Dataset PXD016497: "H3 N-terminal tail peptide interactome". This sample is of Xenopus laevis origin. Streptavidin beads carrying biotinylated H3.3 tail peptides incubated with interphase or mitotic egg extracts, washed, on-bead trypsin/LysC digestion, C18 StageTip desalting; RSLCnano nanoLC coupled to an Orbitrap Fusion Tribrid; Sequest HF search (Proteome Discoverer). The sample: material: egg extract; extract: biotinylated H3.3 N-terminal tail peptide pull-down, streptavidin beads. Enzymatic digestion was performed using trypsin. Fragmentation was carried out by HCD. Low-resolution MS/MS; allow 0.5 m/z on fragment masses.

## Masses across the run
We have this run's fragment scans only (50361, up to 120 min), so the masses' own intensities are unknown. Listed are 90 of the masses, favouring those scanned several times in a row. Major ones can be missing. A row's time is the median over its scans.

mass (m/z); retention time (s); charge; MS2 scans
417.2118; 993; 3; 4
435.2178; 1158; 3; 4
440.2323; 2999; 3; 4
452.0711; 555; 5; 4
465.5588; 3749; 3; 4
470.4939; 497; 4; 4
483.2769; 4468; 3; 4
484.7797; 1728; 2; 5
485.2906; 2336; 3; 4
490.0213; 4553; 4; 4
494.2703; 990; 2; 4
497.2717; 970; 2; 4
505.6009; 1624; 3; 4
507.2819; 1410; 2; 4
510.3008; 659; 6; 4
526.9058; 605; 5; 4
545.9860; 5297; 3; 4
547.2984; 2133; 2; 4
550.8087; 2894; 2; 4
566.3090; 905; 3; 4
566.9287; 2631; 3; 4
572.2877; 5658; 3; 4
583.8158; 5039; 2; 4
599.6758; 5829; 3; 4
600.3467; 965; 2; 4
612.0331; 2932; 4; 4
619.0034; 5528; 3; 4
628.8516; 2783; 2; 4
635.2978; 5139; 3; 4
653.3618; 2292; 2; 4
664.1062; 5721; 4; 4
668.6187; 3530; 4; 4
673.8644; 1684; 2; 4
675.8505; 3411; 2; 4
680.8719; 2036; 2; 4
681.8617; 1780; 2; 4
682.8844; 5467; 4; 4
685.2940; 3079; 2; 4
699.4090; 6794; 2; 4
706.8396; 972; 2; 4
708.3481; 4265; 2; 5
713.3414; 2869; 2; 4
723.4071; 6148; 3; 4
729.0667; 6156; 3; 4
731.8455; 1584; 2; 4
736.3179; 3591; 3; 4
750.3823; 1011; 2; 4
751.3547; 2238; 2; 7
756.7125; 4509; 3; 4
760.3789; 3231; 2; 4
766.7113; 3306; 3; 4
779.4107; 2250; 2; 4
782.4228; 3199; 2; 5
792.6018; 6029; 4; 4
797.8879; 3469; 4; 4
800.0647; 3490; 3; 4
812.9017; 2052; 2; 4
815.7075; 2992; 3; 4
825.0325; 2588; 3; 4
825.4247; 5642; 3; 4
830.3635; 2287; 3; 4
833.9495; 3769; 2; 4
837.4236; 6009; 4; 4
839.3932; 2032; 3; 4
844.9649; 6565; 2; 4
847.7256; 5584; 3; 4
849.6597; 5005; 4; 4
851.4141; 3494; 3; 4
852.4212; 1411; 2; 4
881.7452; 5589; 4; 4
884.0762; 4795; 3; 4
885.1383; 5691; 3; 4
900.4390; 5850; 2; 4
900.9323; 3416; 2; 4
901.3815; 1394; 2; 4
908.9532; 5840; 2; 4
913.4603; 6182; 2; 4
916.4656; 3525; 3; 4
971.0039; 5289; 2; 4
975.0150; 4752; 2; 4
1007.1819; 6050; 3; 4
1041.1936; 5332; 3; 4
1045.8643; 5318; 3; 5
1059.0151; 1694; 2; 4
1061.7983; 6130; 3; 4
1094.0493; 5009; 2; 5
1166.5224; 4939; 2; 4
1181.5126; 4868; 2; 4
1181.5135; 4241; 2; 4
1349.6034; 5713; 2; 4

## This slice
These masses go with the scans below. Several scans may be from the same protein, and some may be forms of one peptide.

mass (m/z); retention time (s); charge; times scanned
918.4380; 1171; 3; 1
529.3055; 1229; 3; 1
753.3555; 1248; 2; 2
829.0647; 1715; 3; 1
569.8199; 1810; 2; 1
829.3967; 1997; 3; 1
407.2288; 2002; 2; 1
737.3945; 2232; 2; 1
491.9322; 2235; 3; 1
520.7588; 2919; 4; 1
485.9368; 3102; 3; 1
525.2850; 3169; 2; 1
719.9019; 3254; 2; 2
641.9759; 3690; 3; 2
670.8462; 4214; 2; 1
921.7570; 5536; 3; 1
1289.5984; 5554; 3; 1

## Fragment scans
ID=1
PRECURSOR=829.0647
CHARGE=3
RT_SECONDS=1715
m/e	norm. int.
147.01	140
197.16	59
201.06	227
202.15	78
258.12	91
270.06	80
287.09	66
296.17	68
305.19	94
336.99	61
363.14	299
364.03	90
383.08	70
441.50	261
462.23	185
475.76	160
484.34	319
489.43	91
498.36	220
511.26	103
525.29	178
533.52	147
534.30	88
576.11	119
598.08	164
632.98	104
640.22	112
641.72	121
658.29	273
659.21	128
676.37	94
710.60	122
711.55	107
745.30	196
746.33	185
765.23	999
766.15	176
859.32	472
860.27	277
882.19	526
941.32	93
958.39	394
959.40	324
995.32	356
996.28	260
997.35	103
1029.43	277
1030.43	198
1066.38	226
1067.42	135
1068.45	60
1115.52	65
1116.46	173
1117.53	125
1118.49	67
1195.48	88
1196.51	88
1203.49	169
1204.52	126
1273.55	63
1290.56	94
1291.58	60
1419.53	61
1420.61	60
Peak annotations:
147.01,y(1)
363.14,y(3)
462.23,y(4)
658.29,y(6)
745.30,y(7)
859.32,y(8)
958.39,y(9)
1029.43,y(10)
1116.46,y(11)
1203.49,y(12)
1290.56,y(13)
1419.53,y(14)
710.60,y(14)++
270.06,b(5)++
882.19,b(8)
441.50,b(8)++
995.32,b(9)
498.36,b(9)++
1066.38,b(10)
1195.48,b(11)
598.08,b(11)++
641.72,b(12)++
258.12,y(2)-H2O
640.22,y(6)-H2O
941.32,y(9)-NH3
1273.55,y(13)-NH3
676.37,b(13)-H2O++
296.17,a(3)
383.08,a(4)
364.03,y(3) isotope
659.21,y(6) isotope
860.27,y(8) isotope
996.28,b(9) isotope
1030.43,y(10) isotope
1067.42,b(10) isotope
1117.53,y(11) isotope
1204.52,y(12) isotope
1291.58,y(13) isotope
1420.61,y(14) isotope
Peptide candidates:
1) VSHSQNDNIAESSSAVNSPVVSEK: 99%

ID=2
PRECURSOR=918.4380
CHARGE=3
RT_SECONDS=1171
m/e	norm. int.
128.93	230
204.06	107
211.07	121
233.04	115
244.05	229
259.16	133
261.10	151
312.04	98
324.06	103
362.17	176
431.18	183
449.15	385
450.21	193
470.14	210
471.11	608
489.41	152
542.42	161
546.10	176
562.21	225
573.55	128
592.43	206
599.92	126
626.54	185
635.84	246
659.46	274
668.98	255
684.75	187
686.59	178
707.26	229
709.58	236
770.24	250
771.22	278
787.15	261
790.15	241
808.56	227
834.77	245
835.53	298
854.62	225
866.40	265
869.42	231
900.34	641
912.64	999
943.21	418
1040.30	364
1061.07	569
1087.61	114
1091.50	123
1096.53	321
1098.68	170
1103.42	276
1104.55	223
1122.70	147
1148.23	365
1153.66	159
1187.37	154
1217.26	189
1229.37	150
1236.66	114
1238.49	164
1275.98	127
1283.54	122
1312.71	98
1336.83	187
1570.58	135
Peak annotations:
204.06,y(2)
261.10,y(3)
362.17,y(4)
449.15,y(5)
562.21,y(6)
1098.68,y(11)
668.98,y(13)++
1570.58,y(15)
835.53,y(16)++
1061.07,y(20)++
1148.23,y(22)++
546.10,b(5)
770.24,b(7)
592.43,b(11)++
635.84,b(12)++
709.58,b(13)++
1040.30,b(19)++
1096.53,b(20)++
1275.98,b(24)++
244.05,y(3)-NH3
233.04,b(2)-H2O
1087.61,b(20)-H2O++
431.18,y(5)-H2O or a(4)
869.42,y(9) or b(8)
943.21,y(18)++ or b(17)++
912.64,parent-H2O+++
Peptide candidates:
1) YSAHSSHVTNVSFTHNDGHLISTGGK: 99%

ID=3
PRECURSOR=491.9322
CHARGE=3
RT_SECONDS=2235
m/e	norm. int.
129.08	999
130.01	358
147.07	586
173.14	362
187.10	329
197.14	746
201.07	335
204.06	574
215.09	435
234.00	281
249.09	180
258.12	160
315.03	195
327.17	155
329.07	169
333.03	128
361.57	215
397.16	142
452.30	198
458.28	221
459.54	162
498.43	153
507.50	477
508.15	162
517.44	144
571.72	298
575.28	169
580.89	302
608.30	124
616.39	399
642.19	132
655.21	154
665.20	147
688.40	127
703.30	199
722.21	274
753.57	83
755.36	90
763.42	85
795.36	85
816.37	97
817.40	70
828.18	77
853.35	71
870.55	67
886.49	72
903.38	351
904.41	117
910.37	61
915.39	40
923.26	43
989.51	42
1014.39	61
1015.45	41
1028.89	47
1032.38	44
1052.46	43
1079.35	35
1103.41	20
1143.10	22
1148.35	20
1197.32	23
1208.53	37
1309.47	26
Peak annotations:
147.07,y(1)
204.06,y(2)
333.03,y(3)
575.28,y(5)
703.30,y(6)
816.37,y(7)
903.38,y(8)
452.30,y(8)++
580.89,y(10)++
616.39,y(11)++
129.08,y(1)-H2O
187.10,y(2)-NH3
315.03,y(3)-H2O
886.49,y(8)-NH3
655.21,b(12)-H2O++
215.09,a(2)
571.72,b(10)++ or y(10)-H2O++
904.41,y(8) isotope
Peptide candidates:
1) ELAEQSIKEIEGK: 99%

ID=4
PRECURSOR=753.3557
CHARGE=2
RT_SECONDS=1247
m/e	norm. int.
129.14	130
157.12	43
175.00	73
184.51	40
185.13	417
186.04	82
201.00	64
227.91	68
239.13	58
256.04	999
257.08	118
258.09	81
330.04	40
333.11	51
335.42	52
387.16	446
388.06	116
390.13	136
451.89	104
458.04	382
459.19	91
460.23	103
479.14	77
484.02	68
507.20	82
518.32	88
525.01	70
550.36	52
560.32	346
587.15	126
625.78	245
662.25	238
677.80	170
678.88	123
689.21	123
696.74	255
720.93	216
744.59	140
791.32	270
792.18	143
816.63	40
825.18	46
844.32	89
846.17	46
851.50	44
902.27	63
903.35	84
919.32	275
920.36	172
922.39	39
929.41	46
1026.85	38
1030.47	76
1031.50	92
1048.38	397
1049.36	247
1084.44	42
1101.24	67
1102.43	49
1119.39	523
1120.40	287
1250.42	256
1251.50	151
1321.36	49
Peak annotations:
175.00,y(1)
333.11,y(3)
390.13,y(4)
518.32,y(5)
662.25,y(7)
791.32,y(8)
919.32,y(9)
460.23,y(9)++
1048.38,y(10)
1119.39,y(11)
560.32,y(11)++
1250.42,y(12)
625.78,y(12)++
696.74,y(14)++
185.13,b(2)
256.04,b(3)
387.16,b(4)
458.04,b(5)
587.15,b(6)
844.32,b(8)
902.27,y(9)-NH3
1030.47,y(10)-H2O
744.59,parent-H2O++
388.06,b(4) isotope
459.19,b(5) isotope
792.18,y(8) isotope
920.36,y(9) isotope
1049.36,y(10) isotope
1120.40,y(11) isotope
1251.50,y(12) isotope
Peptide candidates:
1) [+42.0106]-AAAMAEQEGSKGSAR: 99%

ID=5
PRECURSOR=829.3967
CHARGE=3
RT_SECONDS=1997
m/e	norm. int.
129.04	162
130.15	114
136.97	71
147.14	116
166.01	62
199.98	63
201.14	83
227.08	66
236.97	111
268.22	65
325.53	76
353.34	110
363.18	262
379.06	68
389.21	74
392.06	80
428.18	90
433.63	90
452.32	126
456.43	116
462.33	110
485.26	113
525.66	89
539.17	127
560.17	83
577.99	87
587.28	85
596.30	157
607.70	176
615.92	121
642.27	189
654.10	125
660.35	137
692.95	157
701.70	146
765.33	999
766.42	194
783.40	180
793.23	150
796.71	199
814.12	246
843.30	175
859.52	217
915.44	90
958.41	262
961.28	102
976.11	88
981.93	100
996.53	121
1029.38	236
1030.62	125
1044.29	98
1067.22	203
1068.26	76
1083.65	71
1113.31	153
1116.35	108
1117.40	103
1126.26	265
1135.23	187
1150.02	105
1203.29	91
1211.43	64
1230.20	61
Against scan 1, this peptide measures about 1.00 Da heavier. The peaks in common include scan 1's y(1), y(3), y(4), y(9), y(10) and y(11).
Peak annotations:
147.14,y(1)
363.18,y(3)
462.33,y(4)
958.41,y(9)
1029.38,y(10)
1116.35,y(11)
539.17,b(5)
654.10,b(6)
996.53,b(9)
1067.22,b(10)
642.27,b(12)++
129.04,y(1)-H2O
859.52,y(17)++ or y(8)
1068.26,b(10) isotope
Peptide candidates:
1) VSHSQN[+0.9840]DNIAESSSAVNSPVVSEK: 55%
2) VSHSQNDN[+0.9840]IAESSSAVNSPVVSEK: 25%
3) VSHSQ[+0.9840]NDNIAESSSAVNSPVVSEK: 10%

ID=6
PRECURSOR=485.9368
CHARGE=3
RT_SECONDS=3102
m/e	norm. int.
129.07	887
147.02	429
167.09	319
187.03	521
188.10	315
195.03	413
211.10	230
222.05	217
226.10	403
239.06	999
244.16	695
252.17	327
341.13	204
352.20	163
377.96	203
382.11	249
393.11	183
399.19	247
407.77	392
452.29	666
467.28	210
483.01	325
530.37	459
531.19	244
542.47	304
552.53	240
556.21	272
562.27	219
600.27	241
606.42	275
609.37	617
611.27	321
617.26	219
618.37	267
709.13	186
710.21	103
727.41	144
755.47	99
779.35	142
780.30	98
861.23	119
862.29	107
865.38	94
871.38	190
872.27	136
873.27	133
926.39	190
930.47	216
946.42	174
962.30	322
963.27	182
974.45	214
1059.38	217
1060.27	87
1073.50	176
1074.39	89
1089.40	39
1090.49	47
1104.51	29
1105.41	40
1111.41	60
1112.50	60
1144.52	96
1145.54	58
Peak annotations:
147.02,y(1)
244.16,y(2)
382.11,y(6)++
1104.51,y(9)
609.37,y(10)++
452.29,y(11)+++
239.06,b(2)
352.20,b(3)
467.28,b(4)
483.01,b(8)++
1111.41,b(9)
556.21,b(9)++
129.07,y(1)-H2O
226.10,y(2)-H2O
562.27,b(5)-H2O
211.10,a(2)
Peptide candidates:
1) THIDILRDFTPK: 99%

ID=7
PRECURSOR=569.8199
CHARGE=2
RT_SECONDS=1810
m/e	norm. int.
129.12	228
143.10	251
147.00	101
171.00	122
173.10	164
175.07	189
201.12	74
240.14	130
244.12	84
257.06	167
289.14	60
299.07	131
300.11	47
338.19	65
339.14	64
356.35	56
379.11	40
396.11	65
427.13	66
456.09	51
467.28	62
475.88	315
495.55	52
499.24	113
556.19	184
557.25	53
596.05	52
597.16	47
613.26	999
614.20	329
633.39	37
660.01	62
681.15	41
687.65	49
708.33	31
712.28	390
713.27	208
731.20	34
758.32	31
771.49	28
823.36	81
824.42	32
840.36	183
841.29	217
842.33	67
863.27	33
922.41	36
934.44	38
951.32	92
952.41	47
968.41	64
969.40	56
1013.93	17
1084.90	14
Peak annotations:
175.07,y(1)
289.14,y(2)
499.24,y(4)
556.19,y(5)
613.26,y(6)
712.28,y(7)
840.36,y(8)
968.41,y(9)
171.00,b(2)
299.07,b(3)
427.13,b(4)
823.36,y(8)-NH3
951.32,y(9)-NH3
143.10,a(2)
557.25,y(5) isotope
614.20,y(6) isotope
713.27,y(7) isotope
824.42,y(8)-NH3 isotope
952.41,y(9)-NH3 isotope
Peptide candidates:
1) GLQQVGGPLNR: 99%

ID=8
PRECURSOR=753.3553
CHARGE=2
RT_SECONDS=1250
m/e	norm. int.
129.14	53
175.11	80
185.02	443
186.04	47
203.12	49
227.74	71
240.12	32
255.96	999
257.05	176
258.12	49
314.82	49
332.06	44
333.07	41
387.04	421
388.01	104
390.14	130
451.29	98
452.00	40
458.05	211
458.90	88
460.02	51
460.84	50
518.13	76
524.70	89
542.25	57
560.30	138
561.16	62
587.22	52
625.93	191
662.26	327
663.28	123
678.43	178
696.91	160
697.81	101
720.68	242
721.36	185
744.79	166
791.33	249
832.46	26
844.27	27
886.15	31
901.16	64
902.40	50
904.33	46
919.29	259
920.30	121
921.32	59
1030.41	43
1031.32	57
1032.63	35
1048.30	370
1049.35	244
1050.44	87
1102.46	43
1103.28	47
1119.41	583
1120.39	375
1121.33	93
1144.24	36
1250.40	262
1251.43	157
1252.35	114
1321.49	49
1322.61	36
The same precursor as scan 4 and at about the same time. The peaks in common include scan 4's y(8), y(9), y(10), y(11), y(11)++, y(12), y(12)++ and y(14)++.
Peak annotations:
175.11,y(1)
333.07,y(3)
390.14,y(4)
518.13,y(5)
662.26,y(7)
791.33,y(8)
919.29,y(9)
1048.30,y(10)
524.70,y(10)++
1119.41,y(11)
560.30,y(11)++
1250.40,y(12)
625.93,y(12)++
1321.49,y(13)
696.91,y(14)++
185.02,b(2)
255.96,b(3)
387.04,b(4)
458.05,b(5)
844.27,b(8)
901.16,b(9)
451.29,y(9)-H2O++
1030.41,y(10)-H2O
1031.32,y(10)-NH3
1102.46,y(11)-NH3
388.01,b(4) isotope
458.90,b(5) isotope
663.28,y(7) isotope
920.30,y(9) isotope
1049.35,y(10) isotope
1120.39,y(11) isotope
1251.43,y(12) isotope
1322.61,y(13) isotope
Peptide candidates:
1) [+42.0106]-AAAMAEQEGSKGSAR: 99%

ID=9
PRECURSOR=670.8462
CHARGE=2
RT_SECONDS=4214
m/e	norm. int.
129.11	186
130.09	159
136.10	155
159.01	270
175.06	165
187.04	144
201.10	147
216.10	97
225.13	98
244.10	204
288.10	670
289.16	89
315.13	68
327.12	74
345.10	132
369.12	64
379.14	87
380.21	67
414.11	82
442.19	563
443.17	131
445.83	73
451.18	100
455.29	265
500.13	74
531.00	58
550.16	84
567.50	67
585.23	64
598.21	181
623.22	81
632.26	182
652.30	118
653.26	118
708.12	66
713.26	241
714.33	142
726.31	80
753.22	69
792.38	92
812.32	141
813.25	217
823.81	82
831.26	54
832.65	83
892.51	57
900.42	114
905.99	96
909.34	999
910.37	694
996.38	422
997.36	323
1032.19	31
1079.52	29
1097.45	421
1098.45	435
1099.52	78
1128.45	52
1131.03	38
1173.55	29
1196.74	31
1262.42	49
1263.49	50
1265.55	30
Peak annotations:
175.06,y(1)
288.10,y(2)
550.16,y(4)
713.26,y(5)
812.32,y(6)
909.34,y(7)
455.29,y(7)++
996.38,y(8)
1097.45,y(9)
244.10,b(3)
345.10,b(4)
892.51,y(7)-NH3
1079.52,y(9)-H2O
327.12,b(4)-H2O
414.11,b(5)-H2O
216.10,a(3)
136.10,Y immonium
714.33,y(5) isotope
910.37,y(7) isotope
997.36,y(8) isotope
Peptide candidates:
1) SGVTSPVYFDLR: 99%

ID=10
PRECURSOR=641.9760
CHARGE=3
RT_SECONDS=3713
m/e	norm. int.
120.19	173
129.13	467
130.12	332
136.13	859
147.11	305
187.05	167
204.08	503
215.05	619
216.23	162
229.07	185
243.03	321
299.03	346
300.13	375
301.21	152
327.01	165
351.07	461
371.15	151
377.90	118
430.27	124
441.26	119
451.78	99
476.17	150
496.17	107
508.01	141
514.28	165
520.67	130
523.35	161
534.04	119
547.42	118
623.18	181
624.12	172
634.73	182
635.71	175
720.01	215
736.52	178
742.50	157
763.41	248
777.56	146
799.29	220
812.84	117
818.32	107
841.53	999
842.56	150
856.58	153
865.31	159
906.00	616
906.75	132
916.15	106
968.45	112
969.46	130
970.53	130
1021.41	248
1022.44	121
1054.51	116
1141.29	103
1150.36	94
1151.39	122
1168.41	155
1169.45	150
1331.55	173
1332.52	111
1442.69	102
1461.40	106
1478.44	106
Peak annotations:
147.11,y(1)
204.08,y(2)
351.07,y(3)
514.28,y(4)
763.41,y(12)++
812.84,y(13)++
841.53,y(14)++
906.00,y(15)++
243.03,b(2)
300.13,b(3)
129.13,y(1)-H2O
187.05,y(2)-NH3
496.17,y(4)-H2O
215.05,a(2)
371.15,a(4)
136.13,Y immonium
Peptide candidates:
1) IEGVYARDETEFYFGK: 99%

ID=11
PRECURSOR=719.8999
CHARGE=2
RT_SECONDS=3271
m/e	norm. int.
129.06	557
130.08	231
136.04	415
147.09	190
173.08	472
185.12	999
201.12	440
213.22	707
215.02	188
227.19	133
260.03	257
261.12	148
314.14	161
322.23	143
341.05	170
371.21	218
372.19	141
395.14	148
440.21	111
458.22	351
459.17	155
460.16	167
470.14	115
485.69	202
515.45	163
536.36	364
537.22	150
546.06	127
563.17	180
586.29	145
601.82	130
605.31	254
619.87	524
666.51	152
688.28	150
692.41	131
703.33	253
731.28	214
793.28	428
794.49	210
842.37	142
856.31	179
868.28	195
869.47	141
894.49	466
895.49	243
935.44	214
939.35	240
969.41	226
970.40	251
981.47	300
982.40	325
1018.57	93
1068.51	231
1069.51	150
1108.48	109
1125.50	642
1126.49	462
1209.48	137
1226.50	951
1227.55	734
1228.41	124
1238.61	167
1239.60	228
Peak annotations:
322.23,y(2)
536.36,y(4)
793.28,y(7)
894.49,y(8)
981.47,y(9)
1068.51,y(10)
1125.50,y(11)
563.17,y(11)++
1226.50,y(12)
213.22,b(2)
314.14,b(3)
371.21,b(4)
458.22,b(5)
703.33,b(8)
1108.48,y(11)-NH3
440.21,b(5)-H2O
185.12,a(2)
537.22,y(4) isotope
895.49,y(8) isotope
1069.51,y(10) isotope
1126.49,y(11) isotope
1227.55,y(12) isotope
Peptide candidates:
1) IVTGSSTGTVTIFR: 99%

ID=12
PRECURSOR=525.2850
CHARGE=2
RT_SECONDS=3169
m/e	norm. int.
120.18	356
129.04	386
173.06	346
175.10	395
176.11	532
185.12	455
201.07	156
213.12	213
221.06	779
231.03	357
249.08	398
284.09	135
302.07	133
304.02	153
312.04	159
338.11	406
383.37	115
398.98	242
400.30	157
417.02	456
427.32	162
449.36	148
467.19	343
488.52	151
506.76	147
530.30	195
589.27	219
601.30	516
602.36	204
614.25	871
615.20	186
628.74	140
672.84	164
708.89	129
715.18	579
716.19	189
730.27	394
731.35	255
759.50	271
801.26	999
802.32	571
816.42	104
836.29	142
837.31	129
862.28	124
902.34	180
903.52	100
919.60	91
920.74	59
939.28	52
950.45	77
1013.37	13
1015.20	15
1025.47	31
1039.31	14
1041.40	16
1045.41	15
Peak annotations:
175.10,y(1)
304.02,y(2)
417.02,y(3)
530.30,y(4)
601.30,y(5)
730.27,y(6)
801.26,y(7)
902.34,y(8)
249.08,b(2)
231.03,b(2)-H2O
302.07,b(3)-H2O
221.06,a(2)
602.36,y(5) isotope
802.32,y(7) isotope
903.52,y(8) isotope
Peptide candidates:
1) FTAEAILER: 99%

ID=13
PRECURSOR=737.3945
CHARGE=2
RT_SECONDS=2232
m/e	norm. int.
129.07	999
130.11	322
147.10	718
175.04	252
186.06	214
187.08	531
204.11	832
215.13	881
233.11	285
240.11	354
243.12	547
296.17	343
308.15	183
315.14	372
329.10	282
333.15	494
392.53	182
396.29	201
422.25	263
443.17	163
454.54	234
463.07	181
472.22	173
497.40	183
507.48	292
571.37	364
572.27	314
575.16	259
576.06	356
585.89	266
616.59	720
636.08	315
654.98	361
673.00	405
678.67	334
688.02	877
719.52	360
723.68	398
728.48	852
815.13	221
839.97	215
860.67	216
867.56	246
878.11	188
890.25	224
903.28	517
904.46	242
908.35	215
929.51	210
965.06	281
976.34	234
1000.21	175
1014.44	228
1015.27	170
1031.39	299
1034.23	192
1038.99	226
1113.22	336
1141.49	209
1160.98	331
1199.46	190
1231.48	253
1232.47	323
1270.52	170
The same neutral mass as scan 3, in a different charge state and at about the same time. Shared peaks include scan 3's y(1), y(2), y(3), y(5) and y(11)++.
Peak annotations:
147.10,y(1)
204.11,y(2)
333.15,y(3)
575.16,y(5)
616.59,y(11)++
673.00,y(12)++
243.12,b(2)
443.17,b(4)
1141.49,b(10)
1270.52,b(11)
129.07,y(1)-H2O
186.06,y(2)-H2O
1014.44,y(9)-NH3
296.17,b(3)-H2O
215.13,a(2)
571.37,b(5) or b(10)++
728.48,parent-H2O++
1015.27,y(9)-NH3 isotope
Peptide candidates:
1) ELAEQSIKEIEGK: 99%

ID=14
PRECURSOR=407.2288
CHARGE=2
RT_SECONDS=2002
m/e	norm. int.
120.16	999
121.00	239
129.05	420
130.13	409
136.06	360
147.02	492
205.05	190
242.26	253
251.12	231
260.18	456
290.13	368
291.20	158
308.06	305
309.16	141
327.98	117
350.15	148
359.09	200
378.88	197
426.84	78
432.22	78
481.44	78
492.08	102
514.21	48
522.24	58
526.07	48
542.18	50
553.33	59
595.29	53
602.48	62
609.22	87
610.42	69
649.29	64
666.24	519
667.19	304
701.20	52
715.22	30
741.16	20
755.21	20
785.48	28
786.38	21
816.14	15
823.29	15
Peak annotations:
147.02,y(1)
260.18,y(2)
359.09,y(3)
522.24,y(4)
609.22,y(5)
666.24,y(6)
205.05,b(2)
129.05,y(1)-H2O
526.07,a(5)
136.06,Y immonium
Peptide candidates:
1) FGSYVLK: 99%

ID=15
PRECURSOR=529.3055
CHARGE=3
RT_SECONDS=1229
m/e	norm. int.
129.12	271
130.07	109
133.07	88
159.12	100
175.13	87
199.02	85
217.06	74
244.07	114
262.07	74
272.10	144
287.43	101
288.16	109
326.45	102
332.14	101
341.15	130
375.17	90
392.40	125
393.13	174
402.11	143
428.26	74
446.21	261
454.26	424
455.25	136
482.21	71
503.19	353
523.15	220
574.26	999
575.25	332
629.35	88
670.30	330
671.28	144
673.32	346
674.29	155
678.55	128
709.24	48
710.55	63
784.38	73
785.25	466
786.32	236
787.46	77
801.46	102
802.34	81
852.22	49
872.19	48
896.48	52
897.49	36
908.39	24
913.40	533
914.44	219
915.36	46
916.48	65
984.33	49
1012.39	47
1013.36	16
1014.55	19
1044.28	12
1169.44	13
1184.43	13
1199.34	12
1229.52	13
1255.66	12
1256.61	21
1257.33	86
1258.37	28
Peak annotations:
402.11,y(3)
503.19,y(4)
574.26,y(5)
673.32,y(6)
801.46,y(7)
916.48,y(8)
341.15,b(3)
454.26,b(4)
670.30,b(6)
785.25,b(7)
393.13,b(7)++
913.40,b(8)
1012.39,b(9)
1184.43,b(11)
784.38,y(7)-NH3
523.15,y(9)++ or b(5)-H2O
455.25,b(4) isotope
575.25,y(5) isotope
671.28,b(6) isotope
674.29,y(6) isotope
786.32,b(7) isotope
914.44,b(8) isotope
1013.36,b(9) isotope
Peptide candidates:
1) RLAISEDQVATVRK: 99%

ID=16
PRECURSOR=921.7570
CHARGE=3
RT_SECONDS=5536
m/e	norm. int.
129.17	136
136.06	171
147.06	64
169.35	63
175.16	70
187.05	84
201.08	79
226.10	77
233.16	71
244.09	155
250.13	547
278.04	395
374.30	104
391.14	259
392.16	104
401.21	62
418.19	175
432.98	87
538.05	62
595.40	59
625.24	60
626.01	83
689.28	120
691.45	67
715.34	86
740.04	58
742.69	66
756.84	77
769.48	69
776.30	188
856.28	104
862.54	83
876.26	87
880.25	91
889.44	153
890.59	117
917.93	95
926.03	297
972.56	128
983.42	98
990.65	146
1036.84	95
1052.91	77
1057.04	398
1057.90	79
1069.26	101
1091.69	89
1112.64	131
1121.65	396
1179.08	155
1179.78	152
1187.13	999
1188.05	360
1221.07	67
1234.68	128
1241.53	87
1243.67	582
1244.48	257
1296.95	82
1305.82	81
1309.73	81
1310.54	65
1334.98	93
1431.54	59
Peak annotations:
147.06,y(1)
418.19,y(3)
689.28,y(6)
776.30,y(7)
889.44,y(8)
876.26,y(15)++
926.03,y(16)++
983.42,y(17)++
1057.04,y(18)++
1121.65,y(19)++
1187.13,y(20)++
1243.67,y(21)++
278.04,b(2)
391.14,b(3)
1069.26,b(9)
880.25,b(14)++
401.21,y(3)-NH3
1112.64,y(19)-H2O++
1234.68,y(21)-H2O++
250.13,a(2)
136.06,Y immonium
Peptide candidates:
1) NYIMEFDVGREFEEDLSGVDDRK: 99%

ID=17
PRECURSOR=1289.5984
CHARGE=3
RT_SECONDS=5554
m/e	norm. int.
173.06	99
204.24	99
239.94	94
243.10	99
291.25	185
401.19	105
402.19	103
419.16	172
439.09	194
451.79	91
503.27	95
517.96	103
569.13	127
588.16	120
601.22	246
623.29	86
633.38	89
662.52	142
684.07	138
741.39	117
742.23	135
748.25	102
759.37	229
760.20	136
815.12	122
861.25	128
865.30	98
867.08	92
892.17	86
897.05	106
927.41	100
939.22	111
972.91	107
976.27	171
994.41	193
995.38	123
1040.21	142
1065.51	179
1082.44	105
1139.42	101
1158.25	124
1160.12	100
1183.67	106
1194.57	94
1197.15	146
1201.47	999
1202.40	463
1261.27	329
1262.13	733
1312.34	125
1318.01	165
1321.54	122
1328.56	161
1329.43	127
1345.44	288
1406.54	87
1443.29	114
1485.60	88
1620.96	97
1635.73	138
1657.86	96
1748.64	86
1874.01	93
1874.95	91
Peak annotations:
204.24,y(2)
291.25,y(3)
419.16,y(4)
517.96,y(5)
633.38,y(6)
748.25,y(7)
861.25,y(8)
976.27,y(9)
1201.47,y(11)
601.22,y(11)++
1657.86,y(15)
1261.27,y(23)++
1406.54,y(26)++
173.06,b(2)
401.19,b(4)
759.37,b(7)
927.41,b(9)
1345.44,b(13)
742.23,b(7)-NH3
760.20,b(7) isotope
1202.40,y(11) isotope
Peptide candidates:
1) ATEVEQTPAESMAPPEDALELEAQQPQDLDDVQSGK: 90%

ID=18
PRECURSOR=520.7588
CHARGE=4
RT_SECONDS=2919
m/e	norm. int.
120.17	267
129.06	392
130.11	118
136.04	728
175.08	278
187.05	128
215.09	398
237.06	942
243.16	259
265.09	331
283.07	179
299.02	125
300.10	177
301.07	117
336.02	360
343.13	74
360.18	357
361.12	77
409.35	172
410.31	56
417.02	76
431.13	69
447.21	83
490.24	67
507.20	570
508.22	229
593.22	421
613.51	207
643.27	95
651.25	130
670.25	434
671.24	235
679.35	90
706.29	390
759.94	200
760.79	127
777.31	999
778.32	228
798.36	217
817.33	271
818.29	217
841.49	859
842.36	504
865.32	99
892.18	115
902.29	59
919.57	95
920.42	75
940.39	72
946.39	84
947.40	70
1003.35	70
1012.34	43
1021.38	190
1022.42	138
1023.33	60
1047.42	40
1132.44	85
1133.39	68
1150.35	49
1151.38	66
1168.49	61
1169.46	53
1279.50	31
Compared with scan 10, this peptide measures about 156.10 Da heavier. Recurring here: scan 10's b(2) and b(3). Shifted by that mass, divided by the ion's charge: scan 10's y(2) to 360.18 (y(3) here), y(3) to 507.20 (y(4) here), y(4) to 670.25 (y(5) here), y(12)++ to 841.49 (y(13)++ here), y(14)++ to 919.57 (y(15)++ here).
Peak annotations:
175.08,y(1)
360.18,y(3)
507.20,y(4)
670.25,y(5)
817.33,y(6)
409.35,y(6)++
946.39,y(7)
1047.42,y(8)
431.13,y(10)+++
759.94,y(12)++
841.49,y(13)++
919.57,y(15)++
613.51,y(15)+++
243.16,b(2)
300.10,b(3)
706.29,b(12)++
343.13,y(3)-NH3
490.24,y(4)-NH3
283.07,b(3)-NH3
215.09,a(2)
120.17,F immonium
136.04,Y immonium
361.12,y(3) isotope
508.22,y(4) isotope
671.24,y(5) isotope
Peptide candidates:
1) IEGVYARDETEFYFGKR: 99%

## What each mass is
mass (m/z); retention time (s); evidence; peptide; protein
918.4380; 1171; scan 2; YSAHSSHVTNVSFTHNDGHLISTGGK; eml4
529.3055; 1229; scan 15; RLAISEDQVATVRK; eml4
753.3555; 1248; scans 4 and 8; [+42.0106]-AAAMAEQEGSKGSAR; get4-a (or a close relative)
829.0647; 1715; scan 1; VSHSQNDNIAESSSAVNSPVVSEK; eml4
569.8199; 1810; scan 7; GLQQVGGPLNR; umps.L
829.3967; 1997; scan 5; VSHSQN[+0.9840]DNIAESSSAVNSPVVSEK (site uncertain); eml4
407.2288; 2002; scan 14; FGSYVLK; umps.L
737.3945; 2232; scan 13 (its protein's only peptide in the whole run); ELAEQSIKEIEGK; tkt.L (rests on one peptide)
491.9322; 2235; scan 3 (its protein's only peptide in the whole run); ELAEQSIKEIEGK; tkt.L (rests on one peptide)
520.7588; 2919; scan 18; IEGVYARDETEFYFGKR; rpl35a
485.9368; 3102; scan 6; THIDILRDFTPK; umps.L
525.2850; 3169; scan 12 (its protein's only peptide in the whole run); FTAEAILER; Exopolyphosphatase PRUNE1 (A0A8J1LMM3) (rests on one peptide)
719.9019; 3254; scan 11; IVTGSSTGTVTIFR; nup43.S
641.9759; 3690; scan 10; IEGVYARDETEFYFGK; rpl35a
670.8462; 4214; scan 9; SGVTSPVYFDLR; umps.L
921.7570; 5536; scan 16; NYIMEFDVGREFEEDLSGVDDRK; Cytosolic fatty-acid binding proteins domain-containing protein (A0A974CYF3)
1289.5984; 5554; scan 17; ATEVEQTPAESMAPPEDALELEAQQPQDLDDVQSGK; eml4

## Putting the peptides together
- Scans 1, 2, 5, 15 and 17: 4 peptides of Echinoderm microtubule-associated protein-like 4 (eml4, Q2TAF3). These scans cover residues 51-64, 772-797, 810-833 and 850-885 of its 927 residues.
- Scans 6, 7, 9 and 14: 4 peptides of Uridine 5'-monophosphate synthase (umps.L, Q640C3). These scans cover residues 19-37, 270-281 and 341-351 of its 473 residues.
- Scans 10 and 18: 2 peptides of Large ribosomal subunit protein eL33 (rpl35a, P02434). These scans cover residues 30-46 of its 110 residues.